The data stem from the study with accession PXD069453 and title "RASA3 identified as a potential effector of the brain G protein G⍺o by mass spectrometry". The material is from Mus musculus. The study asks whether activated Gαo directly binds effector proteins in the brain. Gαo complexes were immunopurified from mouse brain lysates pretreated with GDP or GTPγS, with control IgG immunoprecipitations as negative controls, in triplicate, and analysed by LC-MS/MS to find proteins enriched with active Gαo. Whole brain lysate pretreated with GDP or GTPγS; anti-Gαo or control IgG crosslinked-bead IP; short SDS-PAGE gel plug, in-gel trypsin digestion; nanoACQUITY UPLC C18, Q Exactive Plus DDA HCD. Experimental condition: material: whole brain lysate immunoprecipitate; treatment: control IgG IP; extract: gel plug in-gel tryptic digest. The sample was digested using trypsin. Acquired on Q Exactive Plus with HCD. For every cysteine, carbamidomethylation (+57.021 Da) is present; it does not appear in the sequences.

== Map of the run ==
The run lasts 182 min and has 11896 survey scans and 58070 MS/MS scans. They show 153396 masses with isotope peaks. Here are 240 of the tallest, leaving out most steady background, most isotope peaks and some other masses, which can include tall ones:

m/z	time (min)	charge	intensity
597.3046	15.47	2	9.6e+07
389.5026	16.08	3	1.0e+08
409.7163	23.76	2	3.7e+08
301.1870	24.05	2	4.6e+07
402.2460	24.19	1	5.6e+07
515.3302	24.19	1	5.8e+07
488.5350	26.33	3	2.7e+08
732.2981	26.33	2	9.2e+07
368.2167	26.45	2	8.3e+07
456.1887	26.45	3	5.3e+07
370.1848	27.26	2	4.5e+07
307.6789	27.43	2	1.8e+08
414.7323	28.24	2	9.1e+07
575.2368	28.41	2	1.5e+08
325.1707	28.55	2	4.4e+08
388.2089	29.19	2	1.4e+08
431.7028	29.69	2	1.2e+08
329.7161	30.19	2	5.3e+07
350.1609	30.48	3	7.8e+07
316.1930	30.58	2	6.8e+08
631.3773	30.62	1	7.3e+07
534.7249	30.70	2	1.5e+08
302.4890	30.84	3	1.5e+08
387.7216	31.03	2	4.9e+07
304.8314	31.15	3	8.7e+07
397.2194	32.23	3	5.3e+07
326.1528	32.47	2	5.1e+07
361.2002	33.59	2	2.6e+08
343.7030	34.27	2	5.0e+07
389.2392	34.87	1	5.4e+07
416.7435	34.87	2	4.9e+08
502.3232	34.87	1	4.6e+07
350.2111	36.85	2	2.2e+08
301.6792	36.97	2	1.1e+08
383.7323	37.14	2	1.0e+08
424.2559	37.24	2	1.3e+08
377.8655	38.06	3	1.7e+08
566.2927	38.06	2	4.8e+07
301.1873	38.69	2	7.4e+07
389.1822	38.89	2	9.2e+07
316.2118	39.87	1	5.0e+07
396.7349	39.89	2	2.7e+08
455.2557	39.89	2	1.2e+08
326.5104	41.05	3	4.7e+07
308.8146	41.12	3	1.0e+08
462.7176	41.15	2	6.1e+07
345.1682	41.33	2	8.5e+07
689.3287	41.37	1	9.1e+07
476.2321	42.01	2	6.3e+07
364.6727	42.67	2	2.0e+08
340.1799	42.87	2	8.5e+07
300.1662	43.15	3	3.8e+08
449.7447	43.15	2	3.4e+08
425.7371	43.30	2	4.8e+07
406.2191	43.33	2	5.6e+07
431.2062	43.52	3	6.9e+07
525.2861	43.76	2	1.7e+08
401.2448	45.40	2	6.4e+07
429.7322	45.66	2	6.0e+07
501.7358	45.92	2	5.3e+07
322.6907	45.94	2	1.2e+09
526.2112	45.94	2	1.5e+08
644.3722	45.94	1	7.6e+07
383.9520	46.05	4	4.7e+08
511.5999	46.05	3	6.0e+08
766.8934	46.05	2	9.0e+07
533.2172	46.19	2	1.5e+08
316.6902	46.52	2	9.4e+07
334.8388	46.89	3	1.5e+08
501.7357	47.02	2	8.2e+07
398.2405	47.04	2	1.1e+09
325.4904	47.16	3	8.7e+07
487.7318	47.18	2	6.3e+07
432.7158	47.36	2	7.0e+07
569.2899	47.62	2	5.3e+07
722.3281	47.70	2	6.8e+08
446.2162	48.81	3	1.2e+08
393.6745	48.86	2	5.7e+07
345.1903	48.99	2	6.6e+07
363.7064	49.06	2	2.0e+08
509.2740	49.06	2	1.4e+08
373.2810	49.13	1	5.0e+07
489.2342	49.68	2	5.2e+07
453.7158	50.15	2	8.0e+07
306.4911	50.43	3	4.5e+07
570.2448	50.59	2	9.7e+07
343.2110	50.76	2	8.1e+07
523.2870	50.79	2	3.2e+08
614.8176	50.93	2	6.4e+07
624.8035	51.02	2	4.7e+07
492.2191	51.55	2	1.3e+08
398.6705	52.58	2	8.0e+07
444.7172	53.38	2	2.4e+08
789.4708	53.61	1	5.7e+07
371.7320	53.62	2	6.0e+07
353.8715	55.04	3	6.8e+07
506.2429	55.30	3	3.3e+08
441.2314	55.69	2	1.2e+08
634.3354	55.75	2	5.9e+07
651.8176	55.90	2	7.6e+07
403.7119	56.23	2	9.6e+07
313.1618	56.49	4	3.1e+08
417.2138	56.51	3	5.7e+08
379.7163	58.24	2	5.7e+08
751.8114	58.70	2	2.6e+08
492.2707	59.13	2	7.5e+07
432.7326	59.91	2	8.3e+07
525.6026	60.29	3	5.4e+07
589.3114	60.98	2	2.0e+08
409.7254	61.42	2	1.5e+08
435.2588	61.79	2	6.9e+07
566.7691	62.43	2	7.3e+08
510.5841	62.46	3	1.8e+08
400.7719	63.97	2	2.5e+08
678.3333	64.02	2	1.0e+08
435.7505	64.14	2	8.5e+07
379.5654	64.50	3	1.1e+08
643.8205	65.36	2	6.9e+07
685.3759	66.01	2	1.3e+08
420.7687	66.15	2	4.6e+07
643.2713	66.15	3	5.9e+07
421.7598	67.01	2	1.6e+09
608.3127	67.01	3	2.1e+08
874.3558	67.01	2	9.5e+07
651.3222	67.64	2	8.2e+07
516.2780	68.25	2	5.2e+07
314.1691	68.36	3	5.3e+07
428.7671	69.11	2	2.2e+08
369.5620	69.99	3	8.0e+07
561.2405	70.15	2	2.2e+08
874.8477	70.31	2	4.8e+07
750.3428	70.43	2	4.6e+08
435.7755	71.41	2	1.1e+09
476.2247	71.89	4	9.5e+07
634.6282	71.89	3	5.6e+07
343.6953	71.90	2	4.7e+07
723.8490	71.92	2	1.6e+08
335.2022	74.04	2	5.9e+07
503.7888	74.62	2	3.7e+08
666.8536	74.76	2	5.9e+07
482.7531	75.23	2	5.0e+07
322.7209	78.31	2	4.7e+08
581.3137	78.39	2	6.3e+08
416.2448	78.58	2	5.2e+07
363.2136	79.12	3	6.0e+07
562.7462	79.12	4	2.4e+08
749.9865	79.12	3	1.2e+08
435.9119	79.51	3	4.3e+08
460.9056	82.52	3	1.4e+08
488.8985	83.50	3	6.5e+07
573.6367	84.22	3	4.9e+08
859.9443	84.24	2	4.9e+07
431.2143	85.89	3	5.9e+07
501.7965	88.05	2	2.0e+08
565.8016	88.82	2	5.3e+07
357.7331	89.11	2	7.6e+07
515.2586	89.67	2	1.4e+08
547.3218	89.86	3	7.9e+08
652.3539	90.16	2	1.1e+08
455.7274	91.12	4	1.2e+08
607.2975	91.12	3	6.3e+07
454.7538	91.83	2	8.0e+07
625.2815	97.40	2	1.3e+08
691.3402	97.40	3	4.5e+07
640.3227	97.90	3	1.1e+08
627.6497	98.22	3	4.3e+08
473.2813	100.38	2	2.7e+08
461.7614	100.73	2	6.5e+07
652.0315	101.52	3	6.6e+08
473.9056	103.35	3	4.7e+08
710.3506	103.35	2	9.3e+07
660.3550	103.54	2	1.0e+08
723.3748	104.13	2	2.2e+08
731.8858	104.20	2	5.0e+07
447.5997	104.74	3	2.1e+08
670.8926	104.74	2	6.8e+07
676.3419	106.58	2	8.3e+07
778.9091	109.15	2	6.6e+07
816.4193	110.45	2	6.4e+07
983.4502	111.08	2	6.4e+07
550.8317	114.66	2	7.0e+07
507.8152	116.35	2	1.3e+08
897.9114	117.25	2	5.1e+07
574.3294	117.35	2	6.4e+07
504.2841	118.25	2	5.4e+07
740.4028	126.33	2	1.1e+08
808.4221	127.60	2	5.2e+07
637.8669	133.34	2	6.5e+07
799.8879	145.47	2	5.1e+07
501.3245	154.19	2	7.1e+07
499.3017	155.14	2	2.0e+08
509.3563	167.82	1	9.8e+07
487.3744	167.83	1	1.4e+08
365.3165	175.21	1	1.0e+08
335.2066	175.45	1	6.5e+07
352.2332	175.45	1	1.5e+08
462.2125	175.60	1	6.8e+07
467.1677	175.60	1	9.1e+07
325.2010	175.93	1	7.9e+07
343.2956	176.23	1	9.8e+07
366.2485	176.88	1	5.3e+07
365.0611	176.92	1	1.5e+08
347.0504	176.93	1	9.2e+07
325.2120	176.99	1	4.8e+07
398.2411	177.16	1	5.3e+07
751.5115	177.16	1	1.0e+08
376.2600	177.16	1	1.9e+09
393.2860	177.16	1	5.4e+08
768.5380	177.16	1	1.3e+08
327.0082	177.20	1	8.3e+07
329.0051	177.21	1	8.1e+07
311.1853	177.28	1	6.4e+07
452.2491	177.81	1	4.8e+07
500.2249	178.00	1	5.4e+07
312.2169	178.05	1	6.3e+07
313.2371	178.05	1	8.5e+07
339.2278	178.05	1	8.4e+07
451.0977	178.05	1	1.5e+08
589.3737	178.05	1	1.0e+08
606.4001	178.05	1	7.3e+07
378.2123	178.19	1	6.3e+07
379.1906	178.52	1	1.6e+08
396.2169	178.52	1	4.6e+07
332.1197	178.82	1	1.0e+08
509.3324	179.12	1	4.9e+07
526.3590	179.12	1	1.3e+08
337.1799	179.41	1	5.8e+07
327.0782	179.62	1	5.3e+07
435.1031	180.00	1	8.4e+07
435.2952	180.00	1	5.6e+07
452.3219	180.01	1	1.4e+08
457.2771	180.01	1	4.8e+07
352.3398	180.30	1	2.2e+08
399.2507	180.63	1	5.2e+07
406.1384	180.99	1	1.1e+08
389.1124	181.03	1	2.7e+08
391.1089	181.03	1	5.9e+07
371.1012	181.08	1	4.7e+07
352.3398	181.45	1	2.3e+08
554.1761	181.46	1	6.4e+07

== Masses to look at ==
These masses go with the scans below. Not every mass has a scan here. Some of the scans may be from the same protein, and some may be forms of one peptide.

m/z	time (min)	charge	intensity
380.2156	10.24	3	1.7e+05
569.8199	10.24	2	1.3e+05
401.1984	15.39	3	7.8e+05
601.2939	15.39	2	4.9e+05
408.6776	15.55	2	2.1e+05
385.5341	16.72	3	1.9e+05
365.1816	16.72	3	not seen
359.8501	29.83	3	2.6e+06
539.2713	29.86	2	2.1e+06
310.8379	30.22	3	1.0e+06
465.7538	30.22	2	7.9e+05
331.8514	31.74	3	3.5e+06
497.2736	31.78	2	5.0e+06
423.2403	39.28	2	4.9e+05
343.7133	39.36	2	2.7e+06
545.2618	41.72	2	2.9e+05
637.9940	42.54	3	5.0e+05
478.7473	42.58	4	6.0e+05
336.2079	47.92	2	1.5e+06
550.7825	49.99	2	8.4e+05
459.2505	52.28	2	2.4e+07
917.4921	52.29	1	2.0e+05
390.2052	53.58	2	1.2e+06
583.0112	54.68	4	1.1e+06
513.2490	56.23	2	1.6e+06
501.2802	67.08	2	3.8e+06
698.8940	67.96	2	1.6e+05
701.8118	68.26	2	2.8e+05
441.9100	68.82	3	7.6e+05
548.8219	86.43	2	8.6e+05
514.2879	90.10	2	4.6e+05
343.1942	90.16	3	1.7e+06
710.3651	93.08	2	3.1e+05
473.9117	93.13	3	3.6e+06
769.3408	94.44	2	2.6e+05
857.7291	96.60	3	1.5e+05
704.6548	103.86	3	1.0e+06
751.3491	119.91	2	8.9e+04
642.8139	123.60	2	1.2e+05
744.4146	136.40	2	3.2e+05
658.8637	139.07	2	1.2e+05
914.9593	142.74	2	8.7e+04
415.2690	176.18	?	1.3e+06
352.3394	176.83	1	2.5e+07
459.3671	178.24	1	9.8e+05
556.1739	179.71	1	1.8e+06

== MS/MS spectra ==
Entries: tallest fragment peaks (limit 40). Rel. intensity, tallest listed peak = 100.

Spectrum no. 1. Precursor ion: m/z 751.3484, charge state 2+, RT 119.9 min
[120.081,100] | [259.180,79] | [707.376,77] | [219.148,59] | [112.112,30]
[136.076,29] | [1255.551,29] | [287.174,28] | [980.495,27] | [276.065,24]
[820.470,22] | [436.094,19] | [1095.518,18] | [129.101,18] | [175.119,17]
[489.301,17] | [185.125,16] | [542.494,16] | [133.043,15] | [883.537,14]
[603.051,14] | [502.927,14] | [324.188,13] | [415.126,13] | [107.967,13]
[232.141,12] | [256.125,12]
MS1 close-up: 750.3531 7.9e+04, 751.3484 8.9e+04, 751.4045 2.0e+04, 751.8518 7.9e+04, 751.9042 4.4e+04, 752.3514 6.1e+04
Peptide matches:
1) FVCDCIGTGFLGR, probability 0.99
Protein: Neurexin-2 (Nrxn2, E9Q7X7)
What each peak is:
- imm(F), 120.081
- y7, 707.376
- a2, 219.148
- y11, 1255.551
- y9, 980.495
- CD internal, 276.065
- y8, 820.470
- CDC internal, 436.094
- y10, 1095.518
- y1, 175.119
- imm(C(cam)), 133.043
- y2, 232.141

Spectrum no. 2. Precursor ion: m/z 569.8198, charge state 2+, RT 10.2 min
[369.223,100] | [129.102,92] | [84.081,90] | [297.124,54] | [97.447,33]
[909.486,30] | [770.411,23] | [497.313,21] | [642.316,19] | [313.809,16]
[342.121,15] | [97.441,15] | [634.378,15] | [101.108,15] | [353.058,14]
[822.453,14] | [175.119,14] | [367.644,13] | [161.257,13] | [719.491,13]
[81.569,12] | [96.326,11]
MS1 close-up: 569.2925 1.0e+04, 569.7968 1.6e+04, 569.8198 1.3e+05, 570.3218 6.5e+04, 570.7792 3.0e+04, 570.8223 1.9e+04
Peptide matches:
1) KTSTSHKPPR, probability 0.99
Protein: Microtubule-associated protein 6 (Map6, Q7TSJ2)
What each peak is:
- y3, 369.223
- imm(K-NH3), 84.081
- y8, 909.486
- b7, 770.411
- y4, 497.313
- b6, 642.316
- y5, 634.378
- a1, 101.108
- y7, 822.453
- y1, 175.119

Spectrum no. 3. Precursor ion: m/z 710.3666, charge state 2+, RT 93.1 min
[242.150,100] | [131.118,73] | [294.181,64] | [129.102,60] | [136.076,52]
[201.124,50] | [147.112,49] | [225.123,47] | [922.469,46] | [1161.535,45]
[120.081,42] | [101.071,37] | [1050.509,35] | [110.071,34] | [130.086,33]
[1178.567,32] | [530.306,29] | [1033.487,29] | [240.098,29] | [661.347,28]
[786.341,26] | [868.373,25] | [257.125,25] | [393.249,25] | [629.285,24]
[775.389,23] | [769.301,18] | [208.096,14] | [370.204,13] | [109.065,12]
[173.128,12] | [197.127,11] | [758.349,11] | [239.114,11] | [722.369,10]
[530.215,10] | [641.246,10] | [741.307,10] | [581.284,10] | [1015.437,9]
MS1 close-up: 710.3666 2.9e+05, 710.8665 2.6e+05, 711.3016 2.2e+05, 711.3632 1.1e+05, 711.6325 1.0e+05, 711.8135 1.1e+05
Peptide matches:
1) LQQQFNMHVFK, probability 0.99
Protein: Unconventional myosin-Va (Myo5a, Q99104)
What each peak is:
- b2, 242.150
- y2, 294.181
- y1-H2O, 129.102
- y1, 147.112
- b2-NH3, 225.123
- y7, 922.469
- y9-NH3, 1161.535
- imm(F), 120.081
- imm(Q), 101.071
- y8, 1050.509
- imm(H), 110.071
- y1-NH3, 130.086
- y9, 1178.567
- y4, 530.306
- y8-NH3, 1033.487
- y5, 661.347
- QQ internal, 257.125
- y3, 393.249
- y6, 775.389
- b3, 370.204
- FNMH internal, 530.215
- y9-NH3(2+), 581.284

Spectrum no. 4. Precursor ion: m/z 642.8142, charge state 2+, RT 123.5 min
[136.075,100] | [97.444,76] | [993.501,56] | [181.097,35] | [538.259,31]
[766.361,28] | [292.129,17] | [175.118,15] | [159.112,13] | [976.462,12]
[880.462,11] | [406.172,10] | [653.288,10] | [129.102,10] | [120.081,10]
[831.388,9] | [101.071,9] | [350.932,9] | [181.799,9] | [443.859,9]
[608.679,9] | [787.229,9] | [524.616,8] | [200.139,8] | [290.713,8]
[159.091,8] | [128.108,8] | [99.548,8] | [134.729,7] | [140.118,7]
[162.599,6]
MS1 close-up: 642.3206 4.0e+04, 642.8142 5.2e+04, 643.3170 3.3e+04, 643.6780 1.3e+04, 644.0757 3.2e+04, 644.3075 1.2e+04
Peptide matches:
1) YQNLLN(+0.98)EFSR, probability 0.99
Protein: Unconventional myosin-Va (Myo5a, Q99104)
What each peak is:
- imm(Y), 136.075
- y8, 993.501
- y4, 538.259
- y6, 766.361
- b2, 292.129
- y1, 175.118
- y8-NH3, 976.462
- b3, 406.172
- y5, 653.288
- imm(F), 120.081
- imm(Q), 101.071

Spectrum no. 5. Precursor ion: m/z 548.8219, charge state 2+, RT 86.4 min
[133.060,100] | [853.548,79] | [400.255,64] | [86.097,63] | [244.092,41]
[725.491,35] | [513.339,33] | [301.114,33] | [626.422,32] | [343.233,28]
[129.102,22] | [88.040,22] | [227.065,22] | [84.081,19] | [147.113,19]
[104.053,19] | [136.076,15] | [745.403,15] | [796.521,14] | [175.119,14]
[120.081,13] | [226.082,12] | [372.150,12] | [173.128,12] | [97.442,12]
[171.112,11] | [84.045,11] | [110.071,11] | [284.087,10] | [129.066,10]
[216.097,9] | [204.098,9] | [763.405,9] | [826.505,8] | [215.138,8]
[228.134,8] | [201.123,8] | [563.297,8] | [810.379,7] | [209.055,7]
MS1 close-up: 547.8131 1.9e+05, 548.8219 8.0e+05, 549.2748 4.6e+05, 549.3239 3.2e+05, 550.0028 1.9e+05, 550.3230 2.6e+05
Peptide matches:
1) DQGAVLLGPVK, probability 0.99
Protein: Microtubule-associated protein 6 (Map6, Q7TSJ2)
What each peak is:
- y9, 853.548
- y4, 400.255
- imm(L/I), 86.097
- b2, 244.092
- y7, 725.491
- y5, 513.339
- b3, 301.114
- y6, 626.422
- y3, 343.233
- y1-H2O, 129.102
- a1, 88.040
- b2-NH3, 227.065
- imm(K-NH3), 84.081
- y1, 147.113
- y8, 796.521
- b2-H2O, 226.082
- b4, 372.150
- AV internal, 171.112
- imm(Q-NH3), 84.045
- b3-NH3, 284.087
- GA internal, 129.066
- a2, 216.097
- GAV internal, 228.134

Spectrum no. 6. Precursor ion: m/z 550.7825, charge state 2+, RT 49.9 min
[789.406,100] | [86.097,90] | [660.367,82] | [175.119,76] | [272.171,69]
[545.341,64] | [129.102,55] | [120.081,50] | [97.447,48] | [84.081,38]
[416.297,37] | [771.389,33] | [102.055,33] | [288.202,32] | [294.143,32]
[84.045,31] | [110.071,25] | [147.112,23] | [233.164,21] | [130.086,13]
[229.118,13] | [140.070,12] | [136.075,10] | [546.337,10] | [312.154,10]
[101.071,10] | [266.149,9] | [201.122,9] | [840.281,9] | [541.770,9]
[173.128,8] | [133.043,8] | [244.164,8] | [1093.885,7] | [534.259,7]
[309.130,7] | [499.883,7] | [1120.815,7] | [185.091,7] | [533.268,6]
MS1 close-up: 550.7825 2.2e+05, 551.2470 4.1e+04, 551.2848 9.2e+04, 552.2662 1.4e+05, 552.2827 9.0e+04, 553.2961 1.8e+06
Peptide matches:
1) (-17.03)-QTVEDEKLR, probability 0.99
Protein: Heat shock-related 70 kDa protein 2 (Hspa2, P17156)
What each peak is:
- y6, 789.406
- imm(L/I), 86.097
- y5, 660.367
- y1, 175.119
- y4, 545.341
- imm(K-NH3), 84.081
- y3, 416.297
- y6-H2O, 771.389
- imm(E), 102.055
- y2, 288.202
- b3-H2O, 294.143
- a1, 84.045
- VE internal, 229.118
- b3, 312.154
- imm(Q), 101.071
- TV internal, 201.122
- p-H2O(2+), 541.770
- TV-CO internal, 173.128
- a2, 185.091

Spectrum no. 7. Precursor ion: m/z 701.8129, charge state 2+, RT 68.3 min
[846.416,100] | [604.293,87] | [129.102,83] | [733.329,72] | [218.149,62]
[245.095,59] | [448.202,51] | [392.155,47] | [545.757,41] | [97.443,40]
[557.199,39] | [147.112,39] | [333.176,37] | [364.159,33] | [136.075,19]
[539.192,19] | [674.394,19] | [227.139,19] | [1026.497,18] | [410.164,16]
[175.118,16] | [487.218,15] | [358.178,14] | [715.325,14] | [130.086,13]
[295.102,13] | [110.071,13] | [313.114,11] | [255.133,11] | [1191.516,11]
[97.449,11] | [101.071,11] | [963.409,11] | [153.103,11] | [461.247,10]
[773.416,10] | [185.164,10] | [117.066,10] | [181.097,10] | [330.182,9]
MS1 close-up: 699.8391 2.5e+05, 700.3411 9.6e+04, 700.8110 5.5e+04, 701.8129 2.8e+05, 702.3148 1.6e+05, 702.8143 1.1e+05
Peptide matches:
1) (-17.03)-QGGSPM(+15.99)IEGVDDAK, probability 0.99
Protein: Unconventional myosin-Va (Myo5a, Q99104)
What each peak is:
- y8, 846.416
- y6, 604.293
- y1-H2O, 129.102
- y7, 733.329
- y2, 218.149
- PM(+15.99) internal, 245.095
- y4, 448.202
- b5-H2O, 392.155
- y10(2+), 545.757
- b6, 557.199
- y1, 147.112
- y3, 333.176
- b6-H2O, 539.192
- b5, 410.164
- PM(+15.99)IE internal, 487.218
- PM(+15.99)I internal, 358.178
- y7-H2O, 715.325
- y1-NH3, 130.086
- b4-H2O, 295.102
- b4, 313.114
- imm(Q), 101.071

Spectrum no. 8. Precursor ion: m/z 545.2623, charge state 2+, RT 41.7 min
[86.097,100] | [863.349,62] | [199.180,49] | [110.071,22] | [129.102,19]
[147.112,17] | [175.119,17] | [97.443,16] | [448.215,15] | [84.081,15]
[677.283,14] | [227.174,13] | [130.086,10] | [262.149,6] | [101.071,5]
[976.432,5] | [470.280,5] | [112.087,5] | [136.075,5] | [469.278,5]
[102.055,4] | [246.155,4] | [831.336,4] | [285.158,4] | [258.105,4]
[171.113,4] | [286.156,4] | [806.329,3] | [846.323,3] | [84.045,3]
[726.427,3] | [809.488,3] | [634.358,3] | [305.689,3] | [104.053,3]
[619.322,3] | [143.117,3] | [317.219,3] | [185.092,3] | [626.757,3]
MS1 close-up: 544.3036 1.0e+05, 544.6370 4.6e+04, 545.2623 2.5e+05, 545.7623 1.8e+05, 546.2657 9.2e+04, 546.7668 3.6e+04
Peptide matches:
1) LLGENDGESR, probability 0.99
Protein: E3 ubiquitin-protein ligase HERC2 (Herc2, Q4U2R1)
What each peak is:
- imm(L/I), 86.097
- y8, 863.349
- a2, 199.180
- y1, 175.119
- y4, 448.215
- y6, 677.283
- b2, 227.174
- y2, 262.149
- y9, 976.432
- imm(R-NH3), 112.087
- imm(E), 102.055
- LG internal, 171.113
- y7, 806.329
- y8-NH3, 846.323
- imm(E-H2O), 84.045
- LG-CO internal, 143.117

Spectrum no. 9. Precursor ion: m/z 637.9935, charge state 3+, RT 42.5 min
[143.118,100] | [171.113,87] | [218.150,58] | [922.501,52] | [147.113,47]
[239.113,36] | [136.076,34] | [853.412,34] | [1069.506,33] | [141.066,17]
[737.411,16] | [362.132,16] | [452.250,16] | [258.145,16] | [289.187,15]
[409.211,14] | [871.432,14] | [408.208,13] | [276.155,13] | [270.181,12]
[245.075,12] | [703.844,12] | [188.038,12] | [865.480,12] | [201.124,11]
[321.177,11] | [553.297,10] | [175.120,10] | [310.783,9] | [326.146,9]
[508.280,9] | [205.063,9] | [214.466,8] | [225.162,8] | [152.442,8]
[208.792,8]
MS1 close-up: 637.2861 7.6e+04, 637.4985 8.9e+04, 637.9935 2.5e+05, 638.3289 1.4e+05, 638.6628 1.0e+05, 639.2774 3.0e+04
Peptide matches:
1) AVVTHSSGNHGQALTYAAK, probability 0.99
Protein: Serine racemase (Srr, Q9QZX7)
What each peak is:
- a2, 143.118
- b2, 171.113
- y2, 218.150
- y9, 922.501
- y1, 147.113
- TH internal, 239.113
- imm(Y), 136.076
- b9, 853.412
- y7, 737.411
- y4, 452.250
- y3, 289.187
- y17(2+), 871.432
- b3, 270.181
- y8, 865.480
- y2-NH3, 201.124
- y5, 553.297
- THS internal, 326.146

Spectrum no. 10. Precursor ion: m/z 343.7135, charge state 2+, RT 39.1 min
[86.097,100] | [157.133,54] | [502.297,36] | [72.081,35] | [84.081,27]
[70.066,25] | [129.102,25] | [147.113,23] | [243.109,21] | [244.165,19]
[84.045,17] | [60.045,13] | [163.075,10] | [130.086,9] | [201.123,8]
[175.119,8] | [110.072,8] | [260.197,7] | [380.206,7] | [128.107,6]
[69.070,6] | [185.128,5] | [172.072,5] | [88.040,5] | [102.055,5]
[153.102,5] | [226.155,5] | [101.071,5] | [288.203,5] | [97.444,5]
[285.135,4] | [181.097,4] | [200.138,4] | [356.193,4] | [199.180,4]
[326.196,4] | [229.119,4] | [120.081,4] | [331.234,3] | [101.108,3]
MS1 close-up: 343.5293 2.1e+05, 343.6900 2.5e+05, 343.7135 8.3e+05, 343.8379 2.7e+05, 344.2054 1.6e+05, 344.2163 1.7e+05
Peptide matches:
1) AIGNALK, probability 0.95
Protein: ATP synthase peripheral stalk subunit d, mitochondrial (Atp5pd, Q9DCX2)
What each peak is:
- imm(L/I), 86.097
- a2, 157.133
- y5, 502.297
- imm(K-NH3), 84.081
- y1-H2O, 129.102
- y1, 147.113
- GNA internal, 243.109
- y1-NH3, 130.086
- y2, 260.197
- b2, 185.128
- GN internal, 172.072
- b4, 356.193
- y3, 331.234
- imm(K), 101.108

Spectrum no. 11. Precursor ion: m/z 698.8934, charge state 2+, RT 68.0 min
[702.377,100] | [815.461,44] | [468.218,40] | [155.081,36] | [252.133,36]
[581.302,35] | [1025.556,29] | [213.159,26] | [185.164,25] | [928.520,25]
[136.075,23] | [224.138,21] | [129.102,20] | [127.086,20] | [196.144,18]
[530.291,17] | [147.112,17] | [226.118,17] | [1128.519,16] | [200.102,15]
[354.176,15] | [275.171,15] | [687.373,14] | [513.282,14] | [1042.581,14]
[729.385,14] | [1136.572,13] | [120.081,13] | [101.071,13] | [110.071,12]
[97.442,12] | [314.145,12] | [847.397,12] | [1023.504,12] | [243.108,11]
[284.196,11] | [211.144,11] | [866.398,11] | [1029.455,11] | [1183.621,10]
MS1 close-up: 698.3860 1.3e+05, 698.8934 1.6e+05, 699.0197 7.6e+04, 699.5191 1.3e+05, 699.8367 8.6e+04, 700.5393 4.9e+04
Peptide matches: unidentified

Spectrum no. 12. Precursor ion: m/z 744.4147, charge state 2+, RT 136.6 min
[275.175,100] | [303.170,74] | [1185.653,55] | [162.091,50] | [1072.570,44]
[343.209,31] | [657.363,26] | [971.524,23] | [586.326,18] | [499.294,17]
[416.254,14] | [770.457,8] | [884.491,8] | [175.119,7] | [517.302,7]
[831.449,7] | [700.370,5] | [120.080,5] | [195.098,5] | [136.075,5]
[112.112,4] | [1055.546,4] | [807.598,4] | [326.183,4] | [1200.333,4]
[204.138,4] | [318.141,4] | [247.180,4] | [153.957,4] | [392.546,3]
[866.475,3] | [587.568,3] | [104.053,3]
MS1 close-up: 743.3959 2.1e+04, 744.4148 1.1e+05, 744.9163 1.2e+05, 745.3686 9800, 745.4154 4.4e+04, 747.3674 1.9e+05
Peptide matches: unassigned

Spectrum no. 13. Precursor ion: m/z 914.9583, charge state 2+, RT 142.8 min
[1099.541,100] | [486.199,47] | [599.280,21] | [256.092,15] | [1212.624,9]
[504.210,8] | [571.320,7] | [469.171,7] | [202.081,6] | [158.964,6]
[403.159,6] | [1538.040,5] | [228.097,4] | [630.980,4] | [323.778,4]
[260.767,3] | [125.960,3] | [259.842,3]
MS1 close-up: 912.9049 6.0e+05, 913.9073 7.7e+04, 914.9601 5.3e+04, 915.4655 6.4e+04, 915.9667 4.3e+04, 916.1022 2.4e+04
Peptide matches:
1) (+26.02)-DNFTLIPEGVNGIEER, probability 0.40
2) anything else, probability 0.60
Protein: Dihydropyrimidinase-related protein 1 (Crmp1, P97427) (or a close relative), if the peptide is right
What each peak is:
- y10, 1099.541
- b4-H2O, 486.199
- b5-H2O, 599.280
- b2, 256.092
- y11, 1212.624
- b4, 504.210
- b3, 403.159
- a2, 228.097

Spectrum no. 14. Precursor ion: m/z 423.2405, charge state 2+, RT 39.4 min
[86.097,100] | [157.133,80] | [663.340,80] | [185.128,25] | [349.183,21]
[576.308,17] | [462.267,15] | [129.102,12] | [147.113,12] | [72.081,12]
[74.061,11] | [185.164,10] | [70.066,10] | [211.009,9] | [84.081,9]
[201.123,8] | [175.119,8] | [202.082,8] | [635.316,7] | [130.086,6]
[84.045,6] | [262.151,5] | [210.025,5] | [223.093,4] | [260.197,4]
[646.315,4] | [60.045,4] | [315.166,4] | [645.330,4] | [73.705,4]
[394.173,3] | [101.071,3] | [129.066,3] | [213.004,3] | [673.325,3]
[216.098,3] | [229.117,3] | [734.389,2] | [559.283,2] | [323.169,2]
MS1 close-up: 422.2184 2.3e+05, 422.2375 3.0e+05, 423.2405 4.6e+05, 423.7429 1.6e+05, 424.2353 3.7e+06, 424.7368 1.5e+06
Peptide matches:
1) TNQEILK, probability 0.85
2) anything else, probability 0.15
Protein: Ral GTPase-activating protein subunit beta (Ralgapb, Q8BQZ4) (or a close relative)
What each peak is:
- imm(L/I), 86.097
- y1-H2O, 129.102
- y1, 147.113
- a1, 74.061
- imm(K-NH3), 84.081
- y1-NH3, 130.086
- imm(E-H2O), 84.045
- y2, 260.197
- imm(Q), 101.071
- b2, 216.098

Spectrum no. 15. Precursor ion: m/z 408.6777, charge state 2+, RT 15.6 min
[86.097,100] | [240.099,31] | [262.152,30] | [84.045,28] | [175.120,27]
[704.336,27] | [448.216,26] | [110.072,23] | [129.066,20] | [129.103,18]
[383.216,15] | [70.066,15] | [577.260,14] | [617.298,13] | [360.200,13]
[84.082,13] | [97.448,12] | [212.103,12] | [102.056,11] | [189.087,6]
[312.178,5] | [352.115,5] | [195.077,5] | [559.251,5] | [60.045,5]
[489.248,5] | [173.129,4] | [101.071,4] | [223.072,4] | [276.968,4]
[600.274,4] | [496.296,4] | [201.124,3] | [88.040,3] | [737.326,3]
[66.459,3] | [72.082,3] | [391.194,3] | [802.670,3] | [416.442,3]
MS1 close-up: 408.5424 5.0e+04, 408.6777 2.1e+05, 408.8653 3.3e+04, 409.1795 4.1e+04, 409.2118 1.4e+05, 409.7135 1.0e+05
Peptide matches:
1) (-17.03)-QQEGESR, probability 0.99
Protein: L-lactate dehydrogenase A chain (Ldha, P06151) (or a close relative)
What each peak is:
- b2, 240.099
- y2, 262.152
- a1, 84.045
- y1, 175.120
- y4, 448.216
- y5, 577.260
- a2, 212.103
- imm(E), 102.056
- b3-NH3, 352.115
- y5-H2O, 559.251
- imm(S), 60.045
- imm(Q), 101.071
- b2-NH3, 223.072
- y3, 391.194

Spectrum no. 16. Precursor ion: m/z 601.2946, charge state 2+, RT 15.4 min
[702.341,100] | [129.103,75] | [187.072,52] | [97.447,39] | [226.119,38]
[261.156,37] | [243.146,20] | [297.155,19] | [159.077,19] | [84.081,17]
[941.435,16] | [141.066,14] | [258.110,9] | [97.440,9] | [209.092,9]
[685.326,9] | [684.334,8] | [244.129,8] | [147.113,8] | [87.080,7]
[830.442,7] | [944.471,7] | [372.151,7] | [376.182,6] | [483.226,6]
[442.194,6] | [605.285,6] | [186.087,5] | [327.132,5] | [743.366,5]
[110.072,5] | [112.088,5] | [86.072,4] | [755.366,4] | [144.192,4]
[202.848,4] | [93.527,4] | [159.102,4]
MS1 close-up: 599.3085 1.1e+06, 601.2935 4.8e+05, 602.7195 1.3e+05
Peptide matches:
1) GEANKPSAADNK, probability 0.99
Protein: Microtubule-associated protein 6 (Map6, Q7TSJ2)
What each peak is:
- y7, 702.341
- y1-H2O, 129.103
- b2, 187.072
- y2, 261.156
- y2-H2O, 243.146
- a2, 159.077
- imm(K-NH3), 84.081
- b10, 941.435
- b3, 258.110
- y7-NH3, 685.326
- b7, 684.334
- y2-NH3, 244.129
- y1, 147.113
- y8, 830.442
- y9, 944.471
- b4, 372.151
- y3, 376.182
- b5-NH3, 483.226
- PSAAD internal, 442.194
- y6, 605.285
- AN internal, 186.087
- b8, 755.366

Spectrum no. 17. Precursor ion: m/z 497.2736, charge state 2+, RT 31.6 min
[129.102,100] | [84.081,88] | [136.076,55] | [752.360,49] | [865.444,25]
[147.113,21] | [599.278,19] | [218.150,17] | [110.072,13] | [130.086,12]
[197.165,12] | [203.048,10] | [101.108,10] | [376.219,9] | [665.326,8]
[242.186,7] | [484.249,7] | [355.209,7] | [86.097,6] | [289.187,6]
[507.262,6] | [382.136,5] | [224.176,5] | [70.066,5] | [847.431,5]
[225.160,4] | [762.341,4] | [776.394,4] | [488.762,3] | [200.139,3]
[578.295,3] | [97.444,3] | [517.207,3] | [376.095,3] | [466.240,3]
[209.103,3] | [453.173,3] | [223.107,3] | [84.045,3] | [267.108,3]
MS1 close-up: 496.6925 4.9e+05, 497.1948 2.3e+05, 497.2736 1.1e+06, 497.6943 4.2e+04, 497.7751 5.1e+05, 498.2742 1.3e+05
Peptide matches:
1) KLSSAMSAAK, probability 0.99
Protein: Malate dehydrogenase, cytoplasmic (Mdh1, P14152)
What each peak is:
- y1-H2O, 129.102
- imm(K-NH3), 84.081
- y8, 752.360
- y9, 865.444
- y1, 147.113
- y2, 218.150
- y1-NH3, 130.086
- a1, 101.108
- y4, 376.219
- y7, 665.326
- b2, 242.186
- imm(L/I), 86.097
- y3, 289.187
- y5, 507.262
- b2-H2O, 224.176
- b9, 847.431
- b2-NH3, 225.160
- b8, 776.394
- p-NH3(2+), 488.762
- y2-H2O, 200.139
- y6, 578.295

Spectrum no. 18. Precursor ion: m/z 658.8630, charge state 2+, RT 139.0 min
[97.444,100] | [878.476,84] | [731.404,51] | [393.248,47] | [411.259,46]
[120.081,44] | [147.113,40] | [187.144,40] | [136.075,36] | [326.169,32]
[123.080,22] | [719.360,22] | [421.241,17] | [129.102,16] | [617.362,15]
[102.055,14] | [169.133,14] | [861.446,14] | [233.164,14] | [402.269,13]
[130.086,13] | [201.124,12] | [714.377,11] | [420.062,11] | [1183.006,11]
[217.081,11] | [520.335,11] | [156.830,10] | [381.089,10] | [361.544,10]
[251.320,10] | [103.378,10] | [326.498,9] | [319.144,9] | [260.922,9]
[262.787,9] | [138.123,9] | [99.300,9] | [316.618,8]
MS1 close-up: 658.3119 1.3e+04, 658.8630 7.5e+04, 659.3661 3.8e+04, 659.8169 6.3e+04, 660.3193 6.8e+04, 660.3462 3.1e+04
Peptide matches:
1) (-17.03)-QLTIFNSQAAIK, probability 0.99
Protein: Neurexin-2 (Nrxn2, E9Q7X7)
What each peak is:
- y8, 878.476
- y7, 731.404
- imm(F), 120.081
- y1, 147.113
- b3, 326.169
- b4-H2O, 421.241
- y1-H2O, 129.102
- y6, 617.362
- y8-NH3, 861.446
- y4, 402.269
- y1-NH3, 130.086
- y7-NH3, 714.377

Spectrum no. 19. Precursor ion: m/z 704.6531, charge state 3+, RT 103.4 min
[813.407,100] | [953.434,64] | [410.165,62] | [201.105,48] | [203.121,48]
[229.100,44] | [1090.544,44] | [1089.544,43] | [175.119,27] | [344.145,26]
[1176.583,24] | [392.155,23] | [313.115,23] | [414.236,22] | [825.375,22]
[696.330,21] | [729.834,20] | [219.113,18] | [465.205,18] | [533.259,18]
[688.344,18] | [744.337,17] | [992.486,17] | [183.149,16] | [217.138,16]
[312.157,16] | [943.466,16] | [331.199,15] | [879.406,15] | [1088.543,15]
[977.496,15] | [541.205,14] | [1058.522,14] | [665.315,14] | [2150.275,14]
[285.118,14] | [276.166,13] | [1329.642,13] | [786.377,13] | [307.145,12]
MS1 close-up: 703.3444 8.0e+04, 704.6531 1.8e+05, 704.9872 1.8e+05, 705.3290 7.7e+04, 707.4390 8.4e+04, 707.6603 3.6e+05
Peptide matches:
1) (-17.03)-QGGSPMIEGVDDAKEMAHTR, probability 0.99
Protein: Unconventional myosin-Va (Myo5a, Q99104)
What each peak is:
- b5, 410.165
- y1, 175.119
- b5-H2O, 392.155
- b4, 313.115
- y13(2+), 729.834
- y6, 744.337
- y8, 943.466
- b6, 541.205
- y12(2+), 665.315
- a4, 285.118
- y2, 276.166
- y14(2+), 786.377

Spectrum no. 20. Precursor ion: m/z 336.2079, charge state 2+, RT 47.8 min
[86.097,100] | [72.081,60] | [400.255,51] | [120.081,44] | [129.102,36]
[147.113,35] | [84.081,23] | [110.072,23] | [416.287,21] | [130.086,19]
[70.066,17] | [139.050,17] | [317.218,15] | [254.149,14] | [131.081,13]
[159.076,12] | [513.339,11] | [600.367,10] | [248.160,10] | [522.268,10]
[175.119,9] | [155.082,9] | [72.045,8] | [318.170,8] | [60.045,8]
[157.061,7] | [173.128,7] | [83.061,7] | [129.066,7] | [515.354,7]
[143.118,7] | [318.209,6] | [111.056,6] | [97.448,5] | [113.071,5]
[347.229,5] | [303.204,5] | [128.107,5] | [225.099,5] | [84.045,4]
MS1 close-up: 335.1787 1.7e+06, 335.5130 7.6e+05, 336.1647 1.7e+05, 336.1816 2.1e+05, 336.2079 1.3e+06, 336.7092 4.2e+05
Peptide matches:
1) ASLPGVK, probability 0.99
Protein: Elongation factor 1-beta (Eef1b, O70251)
What each peak is:
- imm(L/I), 86.097
- imm(V), 72.081
- y4, 400.255
- y1-H2O, 129.102
- y1, 147.113
- imm(K-NH3), 84.081
- y1-NH3, 130.086
- imm(P), 70.066
- b3-H2O, 254.149
- a2, 131.081
- b2, 159.076
- y5, 513.339
- y6, 600.367
- PG internal, 155.082
- imm(S), 60.045
- y3, 303.204

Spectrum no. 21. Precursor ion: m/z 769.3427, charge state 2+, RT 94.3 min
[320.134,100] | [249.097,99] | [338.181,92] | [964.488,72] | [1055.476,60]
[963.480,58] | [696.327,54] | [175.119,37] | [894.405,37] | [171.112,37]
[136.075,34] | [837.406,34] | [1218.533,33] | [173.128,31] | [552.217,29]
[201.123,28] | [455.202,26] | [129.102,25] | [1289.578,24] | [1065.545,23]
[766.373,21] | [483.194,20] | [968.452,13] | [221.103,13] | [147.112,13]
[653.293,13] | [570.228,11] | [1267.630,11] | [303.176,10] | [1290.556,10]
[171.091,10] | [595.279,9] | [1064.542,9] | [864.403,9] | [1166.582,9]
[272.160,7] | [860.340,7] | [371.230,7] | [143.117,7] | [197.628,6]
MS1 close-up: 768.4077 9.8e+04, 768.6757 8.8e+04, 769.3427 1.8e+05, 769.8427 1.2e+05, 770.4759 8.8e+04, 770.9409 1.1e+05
Peptide matches:
1) (-17.03)-QHAYSMALAEDYR, probability 0.99
Protein: Synapsin-3 (Syn3, Q8JZP2)
What each peak is:
- b3, 320.134
- b2, 249.097
- y2, 338.181
- y9, 1055.476
- y1, 175.119
- imm(Y), 136.075
- y7, 837.406
- y10, 1218.533
- b5-H2O, 552.217
- a4, 455.202
- y11, 1289.578
- y6, 766.373
- b4, 483.194
- y8, 968.452
- a2, 221.103
- y5, 653.293
- b5, 570.228

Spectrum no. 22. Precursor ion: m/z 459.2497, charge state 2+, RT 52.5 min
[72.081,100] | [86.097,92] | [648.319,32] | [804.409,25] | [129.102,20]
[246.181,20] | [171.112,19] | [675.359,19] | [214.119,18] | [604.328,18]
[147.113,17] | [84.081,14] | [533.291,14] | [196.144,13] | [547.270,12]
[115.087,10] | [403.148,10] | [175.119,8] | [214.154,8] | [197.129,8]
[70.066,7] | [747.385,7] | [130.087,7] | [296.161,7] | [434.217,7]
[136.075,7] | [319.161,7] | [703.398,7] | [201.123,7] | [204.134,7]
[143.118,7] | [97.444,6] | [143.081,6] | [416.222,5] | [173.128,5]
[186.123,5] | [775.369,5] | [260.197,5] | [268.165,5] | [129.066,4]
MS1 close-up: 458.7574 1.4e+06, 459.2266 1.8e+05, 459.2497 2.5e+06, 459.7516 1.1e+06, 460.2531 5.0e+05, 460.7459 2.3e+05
Peptide matches:
1) LGVTADDVK, probability 0.99
Protein: Malate dehydrogenase, cytoplasmic (Mdh1, P14152)
What each peak is:
- imm(V), 72.081
- imm(L/I), 86.097
- y6, 648.319
- y8, 804.409
- y1-H2O, 129.102
- y2, 246.181
- b2, 171.112
- y1, 147.113
- imm(K-NH3), 84.081
- y5, 547.270
- TADD internal, 403.148
- y7, 747.385
- y1-NH3, 130.087
- VT internal, 201.123
- a2, 143.118
- VT-CO internal, 173.128

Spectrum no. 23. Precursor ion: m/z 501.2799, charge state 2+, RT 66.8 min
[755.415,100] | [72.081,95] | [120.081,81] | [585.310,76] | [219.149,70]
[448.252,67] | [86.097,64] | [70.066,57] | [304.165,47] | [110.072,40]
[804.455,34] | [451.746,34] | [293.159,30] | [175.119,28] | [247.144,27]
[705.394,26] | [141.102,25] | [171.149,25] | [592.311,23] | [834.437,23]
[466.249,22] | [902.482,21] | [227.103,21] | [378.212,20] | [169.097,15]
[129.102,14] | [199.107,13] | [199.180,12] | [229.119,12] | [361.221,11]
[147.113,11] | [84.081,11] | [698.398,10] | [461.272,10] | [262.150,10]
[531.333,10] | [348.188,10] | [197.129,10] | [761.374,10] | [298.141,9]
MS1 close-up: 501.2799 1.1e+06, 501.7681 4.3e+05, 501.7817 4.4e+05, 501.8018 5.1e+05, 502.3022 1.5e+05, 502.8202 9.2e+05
Peptide matches:
1) VFGLHSVSR, probability 0.99
Protein: Dihydropyrimidinase-related protein 1 (Crmp1, P97427)
What each peak is:
- y7, 755.415
- imm(V), 72.081
- imm(F), 120.081
- y5, 585.310
- a2, 219.149
- y4, 448.252
- imm(L/I), 86.097
- b3, 304.165
- imm(H), 110.072
- y8(2+), 451.746
- y5(2+), 293.159
- y1, 175.119
- b2, 247.144
- y8, 902.482
- y7(2+), 378.212
- y3, 361.221
- y6, 698.398
- y2, 262.150

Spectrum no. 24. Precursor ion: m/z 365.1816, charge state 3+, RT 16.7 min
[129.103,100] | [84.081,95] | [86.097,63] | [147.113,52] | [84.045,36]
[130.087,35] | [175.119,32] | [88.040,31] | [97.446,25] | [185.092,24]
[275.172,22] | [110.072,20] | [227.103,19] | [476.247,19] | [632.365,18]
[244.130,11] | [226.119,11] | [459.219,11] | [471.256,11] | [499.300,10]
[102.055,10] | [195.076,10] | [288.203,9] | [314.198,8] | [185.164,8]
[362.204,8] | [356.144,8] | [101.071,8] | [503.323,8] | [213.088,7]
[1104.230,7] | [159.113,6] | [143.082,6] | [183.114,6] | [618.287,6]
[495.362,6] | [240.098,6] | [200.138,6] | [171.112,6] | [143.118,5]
Peptide matches:
1) DKNLM(+15.99)NSGAK, probability 0.99
Protein: Unconventional myosin-Va (Myo5a, Q99104)
What each peak is:
- y1-H2O, 129.103
- imm(K-NH3), 84.081
- imm(L/I), 86.097
- y1, 147.113
- y1-NH3, 130.087
- a1, 88.040
- y3, 275.172
- b2-NH3, 227.103
- y5, 476.247
- b2, 244.130
- b2-H2O, 226.119
- y5-NH3, 459.219
- b4, 471.256
- y4, 362.204
- b5, 618.287
- y2-H2O, 200.138

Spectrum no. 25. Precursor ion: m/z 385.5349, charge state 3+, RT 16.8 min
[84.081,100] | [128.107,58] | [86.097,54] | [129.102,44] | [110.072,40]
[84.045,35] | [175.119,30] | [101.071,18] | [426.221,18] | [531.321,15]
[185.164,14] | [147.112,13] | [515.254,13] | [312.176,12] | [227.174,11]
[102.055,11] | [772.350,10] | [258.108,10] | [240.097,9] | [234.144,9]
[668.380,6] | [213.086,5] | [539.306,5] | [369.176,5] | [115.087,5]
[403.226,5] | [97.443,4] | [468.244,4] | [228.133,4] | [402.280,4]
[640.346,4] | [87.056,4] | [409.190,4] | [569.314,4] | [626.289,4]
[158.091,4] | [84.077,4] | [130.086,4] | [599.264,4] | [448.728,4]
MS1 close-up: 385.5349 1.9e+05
Peptide matches:
1) QEKETLNHR, probability 0.99
Protein: Unconventional myosin-Va (Myo5a, Q99104)
What each peak is:
- imm(K-NH3), 84.081
- imm(L/I), 86.097
- imm(H), 110.072
- imm(E-H2O), 84.045
- y1, 175.119
- a1, 101.071
- y3, 426.221
- b4, 515.254
- y2, 312.176
- imm(E), 102.055
- b2, 258.108
- b2-H2O, 240.097
- y4, 539.306
- b3-NH3, 369.176
- y5, 640.346
- imm(N), 87.056
- y3-NH3, 409.190
- y1-NH3, 158.091
- b5-NH3, 599.264

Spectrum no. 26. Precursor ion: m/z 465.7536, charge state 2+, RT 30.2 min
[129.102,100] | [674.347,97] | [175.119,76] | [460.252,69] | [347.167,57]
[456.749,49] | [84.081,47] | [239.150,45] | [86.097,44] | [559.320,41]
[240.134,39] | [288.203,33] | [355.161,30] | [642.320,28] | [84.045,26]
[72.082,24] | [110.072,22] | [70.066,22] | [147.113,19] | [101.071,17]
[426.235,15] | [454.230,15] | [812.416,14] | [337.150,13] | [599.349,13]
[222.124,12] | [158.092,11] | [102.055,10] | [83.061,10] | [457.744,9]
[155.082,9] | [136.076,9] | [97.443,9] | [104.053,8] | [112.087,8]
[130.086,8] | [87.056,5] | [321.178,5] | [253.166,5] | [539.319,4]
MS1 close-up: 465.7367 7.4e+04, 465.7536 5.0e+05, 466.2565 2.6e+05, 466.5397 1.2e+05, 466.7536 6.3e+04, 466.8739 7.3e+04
Peptide matches:
1) QKDVLGDR, probability 0.99
Protein: Unconventional myosin-Va (Myo5a, Q99104)
What each peak is:
- y6, 674.347
- y1, 175.119
- y4, 460.252
- y3, 347.167
- p-H2O(2+), 456.749
- imm(K-NH3), 84.081
- b2-H2O, 239.150
- imm(L/I), 86.097
- y5, 559.320
- b2-NH3, 240.134
- b3-NH3, 355.161
- imm(Q-NH3), 84.045
- imm(V), 72.082
- a1, 101.071
- b4-NH3, 454.230
- y1-NH3, 158.092
- imm(R-NH3), 112.087

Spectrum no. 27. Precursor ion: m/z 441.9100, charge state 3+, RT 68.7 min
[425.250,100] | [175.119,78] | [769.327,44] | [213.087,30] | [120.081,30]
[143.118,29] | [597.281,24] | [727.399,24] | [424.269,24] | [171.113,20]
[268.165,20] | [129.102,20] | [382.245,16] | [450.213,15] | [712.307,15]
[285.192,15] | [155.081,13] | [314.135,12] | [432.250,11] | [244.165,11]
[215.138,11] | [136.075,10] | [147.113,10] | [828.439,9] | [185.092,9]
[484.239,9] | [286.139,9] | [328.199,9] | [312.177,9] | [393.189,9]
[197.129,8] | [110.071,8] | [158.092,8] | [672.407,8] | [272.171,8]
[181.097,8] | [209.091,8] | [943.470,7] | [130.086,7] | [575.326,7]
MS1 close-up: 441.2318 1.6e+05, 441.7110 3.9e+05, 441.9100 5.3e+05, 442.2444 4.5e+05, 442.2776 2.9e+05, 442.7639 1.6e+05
Peptide matches:
1) GLIPDTPEEKPK, probability 0.99
Protein: Serine racemase (Srr, Q9QZX7)
What each peak is:
- a2, 143.118
- y6, 727.399
- b2, 171.113
- y1-H2O, 129.102
- y2, 244.165
- y1, 147.113
- y7, 828.439
- y8, 943.470
- y1-NH3, 130.086

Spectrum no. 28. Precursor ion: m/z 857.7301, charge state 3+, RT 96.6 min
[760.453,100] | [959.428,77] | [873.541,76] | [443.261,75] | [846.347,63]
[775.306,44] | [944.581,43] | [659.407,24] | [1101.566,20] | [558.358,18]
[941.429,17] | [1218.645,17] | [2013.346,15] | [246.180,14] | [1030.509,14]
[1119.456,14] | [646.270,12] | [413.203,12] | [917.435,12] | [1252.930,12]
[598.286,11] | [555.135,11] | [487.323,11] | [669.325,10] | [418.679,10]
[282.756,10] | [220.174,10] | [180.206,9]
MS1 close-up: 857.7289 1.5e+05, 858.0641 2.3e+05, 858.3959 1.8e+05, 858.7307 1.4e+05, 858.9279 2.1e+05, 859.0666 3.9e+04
Peptide matches:
1) KTDDDAEAICSM(+15.99)CNALTTAQIVK, probability 0.99
Protein: Unconventional myosin-Va (Myo5a, Q99104)
What each peak is:
- y7, 760.453
- b9, 959.428
- y8, 873.541
- b8, 846.347
- b7, 775.306
- y9, 944.581
- y6, 659.407
- y5, 558.358
- b9-H2O, 941.429
- y11, 1218.645
- y2, 246.180
- b10, 1119.456
- b6, 646.270
- CSM(+15.99)C internal, 555.135
- y4, 487.323

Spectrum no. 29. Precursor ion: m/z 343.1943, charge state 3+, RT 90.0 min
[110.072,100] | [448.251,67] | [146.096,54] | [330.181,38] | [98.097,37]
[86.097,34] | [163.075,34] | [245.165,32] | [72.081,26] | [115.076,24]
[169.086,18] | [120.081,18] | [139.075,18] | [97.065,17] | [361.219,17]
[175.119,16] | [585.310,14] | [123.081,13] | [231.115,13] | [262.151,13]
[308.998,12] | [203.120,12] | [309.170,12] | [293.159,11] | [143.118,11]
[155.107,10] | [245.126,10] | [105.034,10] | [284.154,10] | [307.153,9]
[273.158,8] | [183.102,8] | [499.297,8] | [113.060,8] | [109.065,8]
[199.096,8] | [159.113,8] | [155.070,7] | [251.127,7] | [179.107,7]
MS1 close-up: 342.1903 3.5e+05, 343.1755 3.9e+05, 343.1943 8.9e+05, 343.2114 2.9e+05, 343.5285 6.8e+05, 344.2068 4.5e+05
Compared with scan 23, the neutral mass is about 26.02 Da heavier. The peaks in common include scan 23's y1, y2, y3, y4, y5 and y5(2+). Shifted by that mass: that scan's b2 to 273.158, b3 to 330.181.
Peptide matches:
1) (+26.02)-VFGLHSVSR, probability 0.90
Protein: Dihydropyrimidinase-related protein 1 (Crmp1, P97427)
What each peak is:
- imm(H), 110.072
- y4, 448.251
- b3, 330.181
- a1, 98.097
- imm(L/I), 86.097
- a2, 245.165
- imm(V), 72.081
- imm(F), 120.081
- y3, 361.219
- y1, 175.119
- y5, 585.310
- y2, 262.151
- y5(2+), 293.159
- y2-NH3, 245.126
- y5-H2O(2+), 284.154
- b2, 273.158

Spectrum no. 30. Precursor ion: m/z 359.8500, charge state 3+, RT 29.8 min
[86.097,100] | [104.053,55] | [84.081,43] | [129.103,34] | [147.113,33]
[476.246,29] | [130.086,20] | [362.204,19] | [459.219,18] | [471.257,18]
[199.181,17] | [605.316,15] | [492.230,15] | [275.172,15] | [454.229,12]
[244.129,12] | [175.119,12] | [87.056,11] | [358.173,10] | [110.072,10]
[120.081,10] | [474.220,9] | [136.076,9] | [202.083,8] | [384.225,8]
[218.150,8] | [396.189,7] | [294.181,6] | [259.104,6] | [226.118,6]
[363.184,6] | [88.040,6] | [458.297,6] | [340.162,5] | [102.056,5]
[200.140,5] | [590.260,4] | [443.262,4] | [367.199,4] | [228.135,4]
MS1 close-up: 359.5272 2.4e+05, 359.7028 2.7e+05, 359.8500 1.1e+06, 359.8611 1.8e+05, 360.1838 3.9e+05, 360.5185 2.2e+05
Against scan 24, the neutral mass is about 15.99 Da lighter. Shared peaks include scan 24's b2, b4, y1, y3, y4 and y5.
Peptide matches:
1) DKNLMNSGAK, probability 0.99
Protein: Unconventional myosin-Va (Myo5a, Q99104)
What each peak is:
- imm(L/I), 86.097
- imm(M), 104.053
- imm(K-NH3), 84.081
- y1-H2O, 129.103
- y1, 147.113
- y5, 476.246
- y1-NH3, 130.086
- y4, 362.204
- y5-NH3, 459.219
- b4, 471.257
- y3, 275.172
- b4-NH3, 454.229
- b2, 244.129
- imm(N), 87.056
- b3, 358.173
- NS internal, 202.083
- y2, 218.150
- NSG internal, 259.104
- b2-H2O, 226.118
- a1, 88.040
- b3-H2O, 340.162
- y2-H2O, 200.140
- y6-NH3, 590.260
- a4, 443.262
- NL internal, 228.135

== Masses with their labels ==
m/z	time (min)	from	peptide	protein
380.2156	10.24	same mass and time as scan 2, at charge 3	KTSTSHKPPR	Map6
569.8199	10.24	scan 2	KTSTSHKPPR	Map6
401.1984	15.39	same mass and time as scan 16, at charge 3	GEANKPSAADNK	Map6
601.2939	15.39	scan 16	GEANKPSAADNK	Map6
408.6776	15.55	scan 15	(-17.03)-QQEGESR	Ldha (or a close relative)
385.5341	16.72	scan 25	QEKETLNHR	Myo5a
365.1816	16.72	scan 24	DKNLM(+15.99)NSGAK	Myo5a
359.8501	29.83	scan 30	DKNLMNSGAK	Myo5a
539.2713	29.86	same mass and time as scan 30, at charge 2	DKNLMNSGAK	Myo5a
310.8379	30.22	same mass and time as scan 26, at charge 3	QKDVLGDR	Myo5a
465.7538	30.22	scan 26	QKDVLGDR	Myo5a
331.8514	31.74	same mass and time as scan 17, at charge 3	KLSSAMSAAK	Mdh1
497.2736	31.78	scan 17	KLSSAMSAAK	Mdh1
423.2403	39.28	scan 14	TNQEILK	Ralgapb (or a close relative)
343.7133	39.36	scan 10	AIGNALK	Atp5pd
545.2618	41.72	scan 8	LLGENDGESR	Herc2
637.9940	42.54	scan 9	AVVTHSSGNHGQALTYAAK	Srr
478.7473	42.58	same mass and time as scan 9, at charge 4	AVVTHSSGNHGQALTYAAK	Srr
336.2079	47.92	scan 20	ASLPGVK	Eef1b
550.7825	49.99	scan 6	(-17.03)-QTVEDEKLR	Hspa2
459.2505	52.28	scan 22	LGVTADDVK	Mdh1
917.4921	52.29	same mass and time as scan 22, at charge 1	LGVTADDVK	Mdh1
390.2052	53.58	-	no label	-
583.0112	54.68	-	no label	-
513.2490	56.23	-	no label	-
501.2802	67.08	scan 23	VFGLHSVSR	Crmp1
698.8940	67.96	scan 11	no label	-
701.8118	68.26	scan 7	(-17.03)-QGGSPM(+15.99)IEGVDDAK	Myo5a
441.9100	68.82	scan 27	GLIPDTPEEKPK	Srr
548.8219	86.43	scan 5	DQGAVLLGPVK	Map6
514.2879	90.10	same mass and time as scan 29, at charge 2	(+26.02)-VFGLHSVSR	Crmp1
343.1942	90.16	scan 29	(+26.02)-VFGLHSVSR	Crmp1
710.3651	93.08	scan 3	LQQQFNMHVFK	Myo5a
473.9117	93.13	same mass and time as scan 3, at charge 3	LQQQFNMHVFK	Myo5a
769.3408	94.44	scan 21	(-17.03)-QHAYSMALAEDYR	Syn3
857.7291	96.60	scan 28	KTDDDAEAICSM(+15.99)CNALTTAQIVK	Myo5a
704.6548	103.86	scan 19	(-17.03)-QGGSPMIEGVDDAKEMAHTR	Myo5a
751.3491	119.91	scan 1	FVCDCIGTGFLGR	Nrxn2
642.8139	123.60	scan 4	YQNLLN(+0.98)EFSR	Myo5a
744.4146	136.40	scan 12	no label	-
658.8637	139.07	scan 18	(-17.03)-QLTIFNSQAAIK	Nrxn2
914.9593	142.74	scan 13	(+26.02)-DNFTLIPEGVNGIEER (only a guess)	Crmp1 (or a close relative), if the peptide is right
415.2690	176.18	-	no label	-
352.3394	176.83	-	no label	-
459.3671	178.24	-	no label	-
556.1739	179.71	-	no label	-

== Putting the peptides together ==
- Scans 1 and 18: 2 peptides of Neurexin-2 (Nrxn2, E9Q7X7). These scans cover residues 712-724 and 1285-1296 of its 1710 residues.
- Scans 2, 5 and 16: 3 peptides of Microtubule-associated protein 6 (Map6, Q7TSJ2). These scans cover residues 471-482, 515-524 and 641-651 of its 906 residues.
- Scans 3, 4, 7, 19, 24, 25, 26, 28 and 30: 8 peptides of Unconventional myosin-Va (Myo5a, Q99104). These scans cover residues 290-309, 461-471, 716-723, 1036-1044, 1078-1087, 1730-1739 and 1757-1779 of its 1853 residues.
- Scans 9 and 27: 2 peptides of Serine racemase (Srr, Q9QZX7). These scans cover residues 66-96 of its 339 residues.
- Scans 17 and 22: 2 peptides of Malate dehydrogenase, cytoplasmic (Mdh1, P14152). These scans cover residues 171-179 and 239-248 of its 334 residues.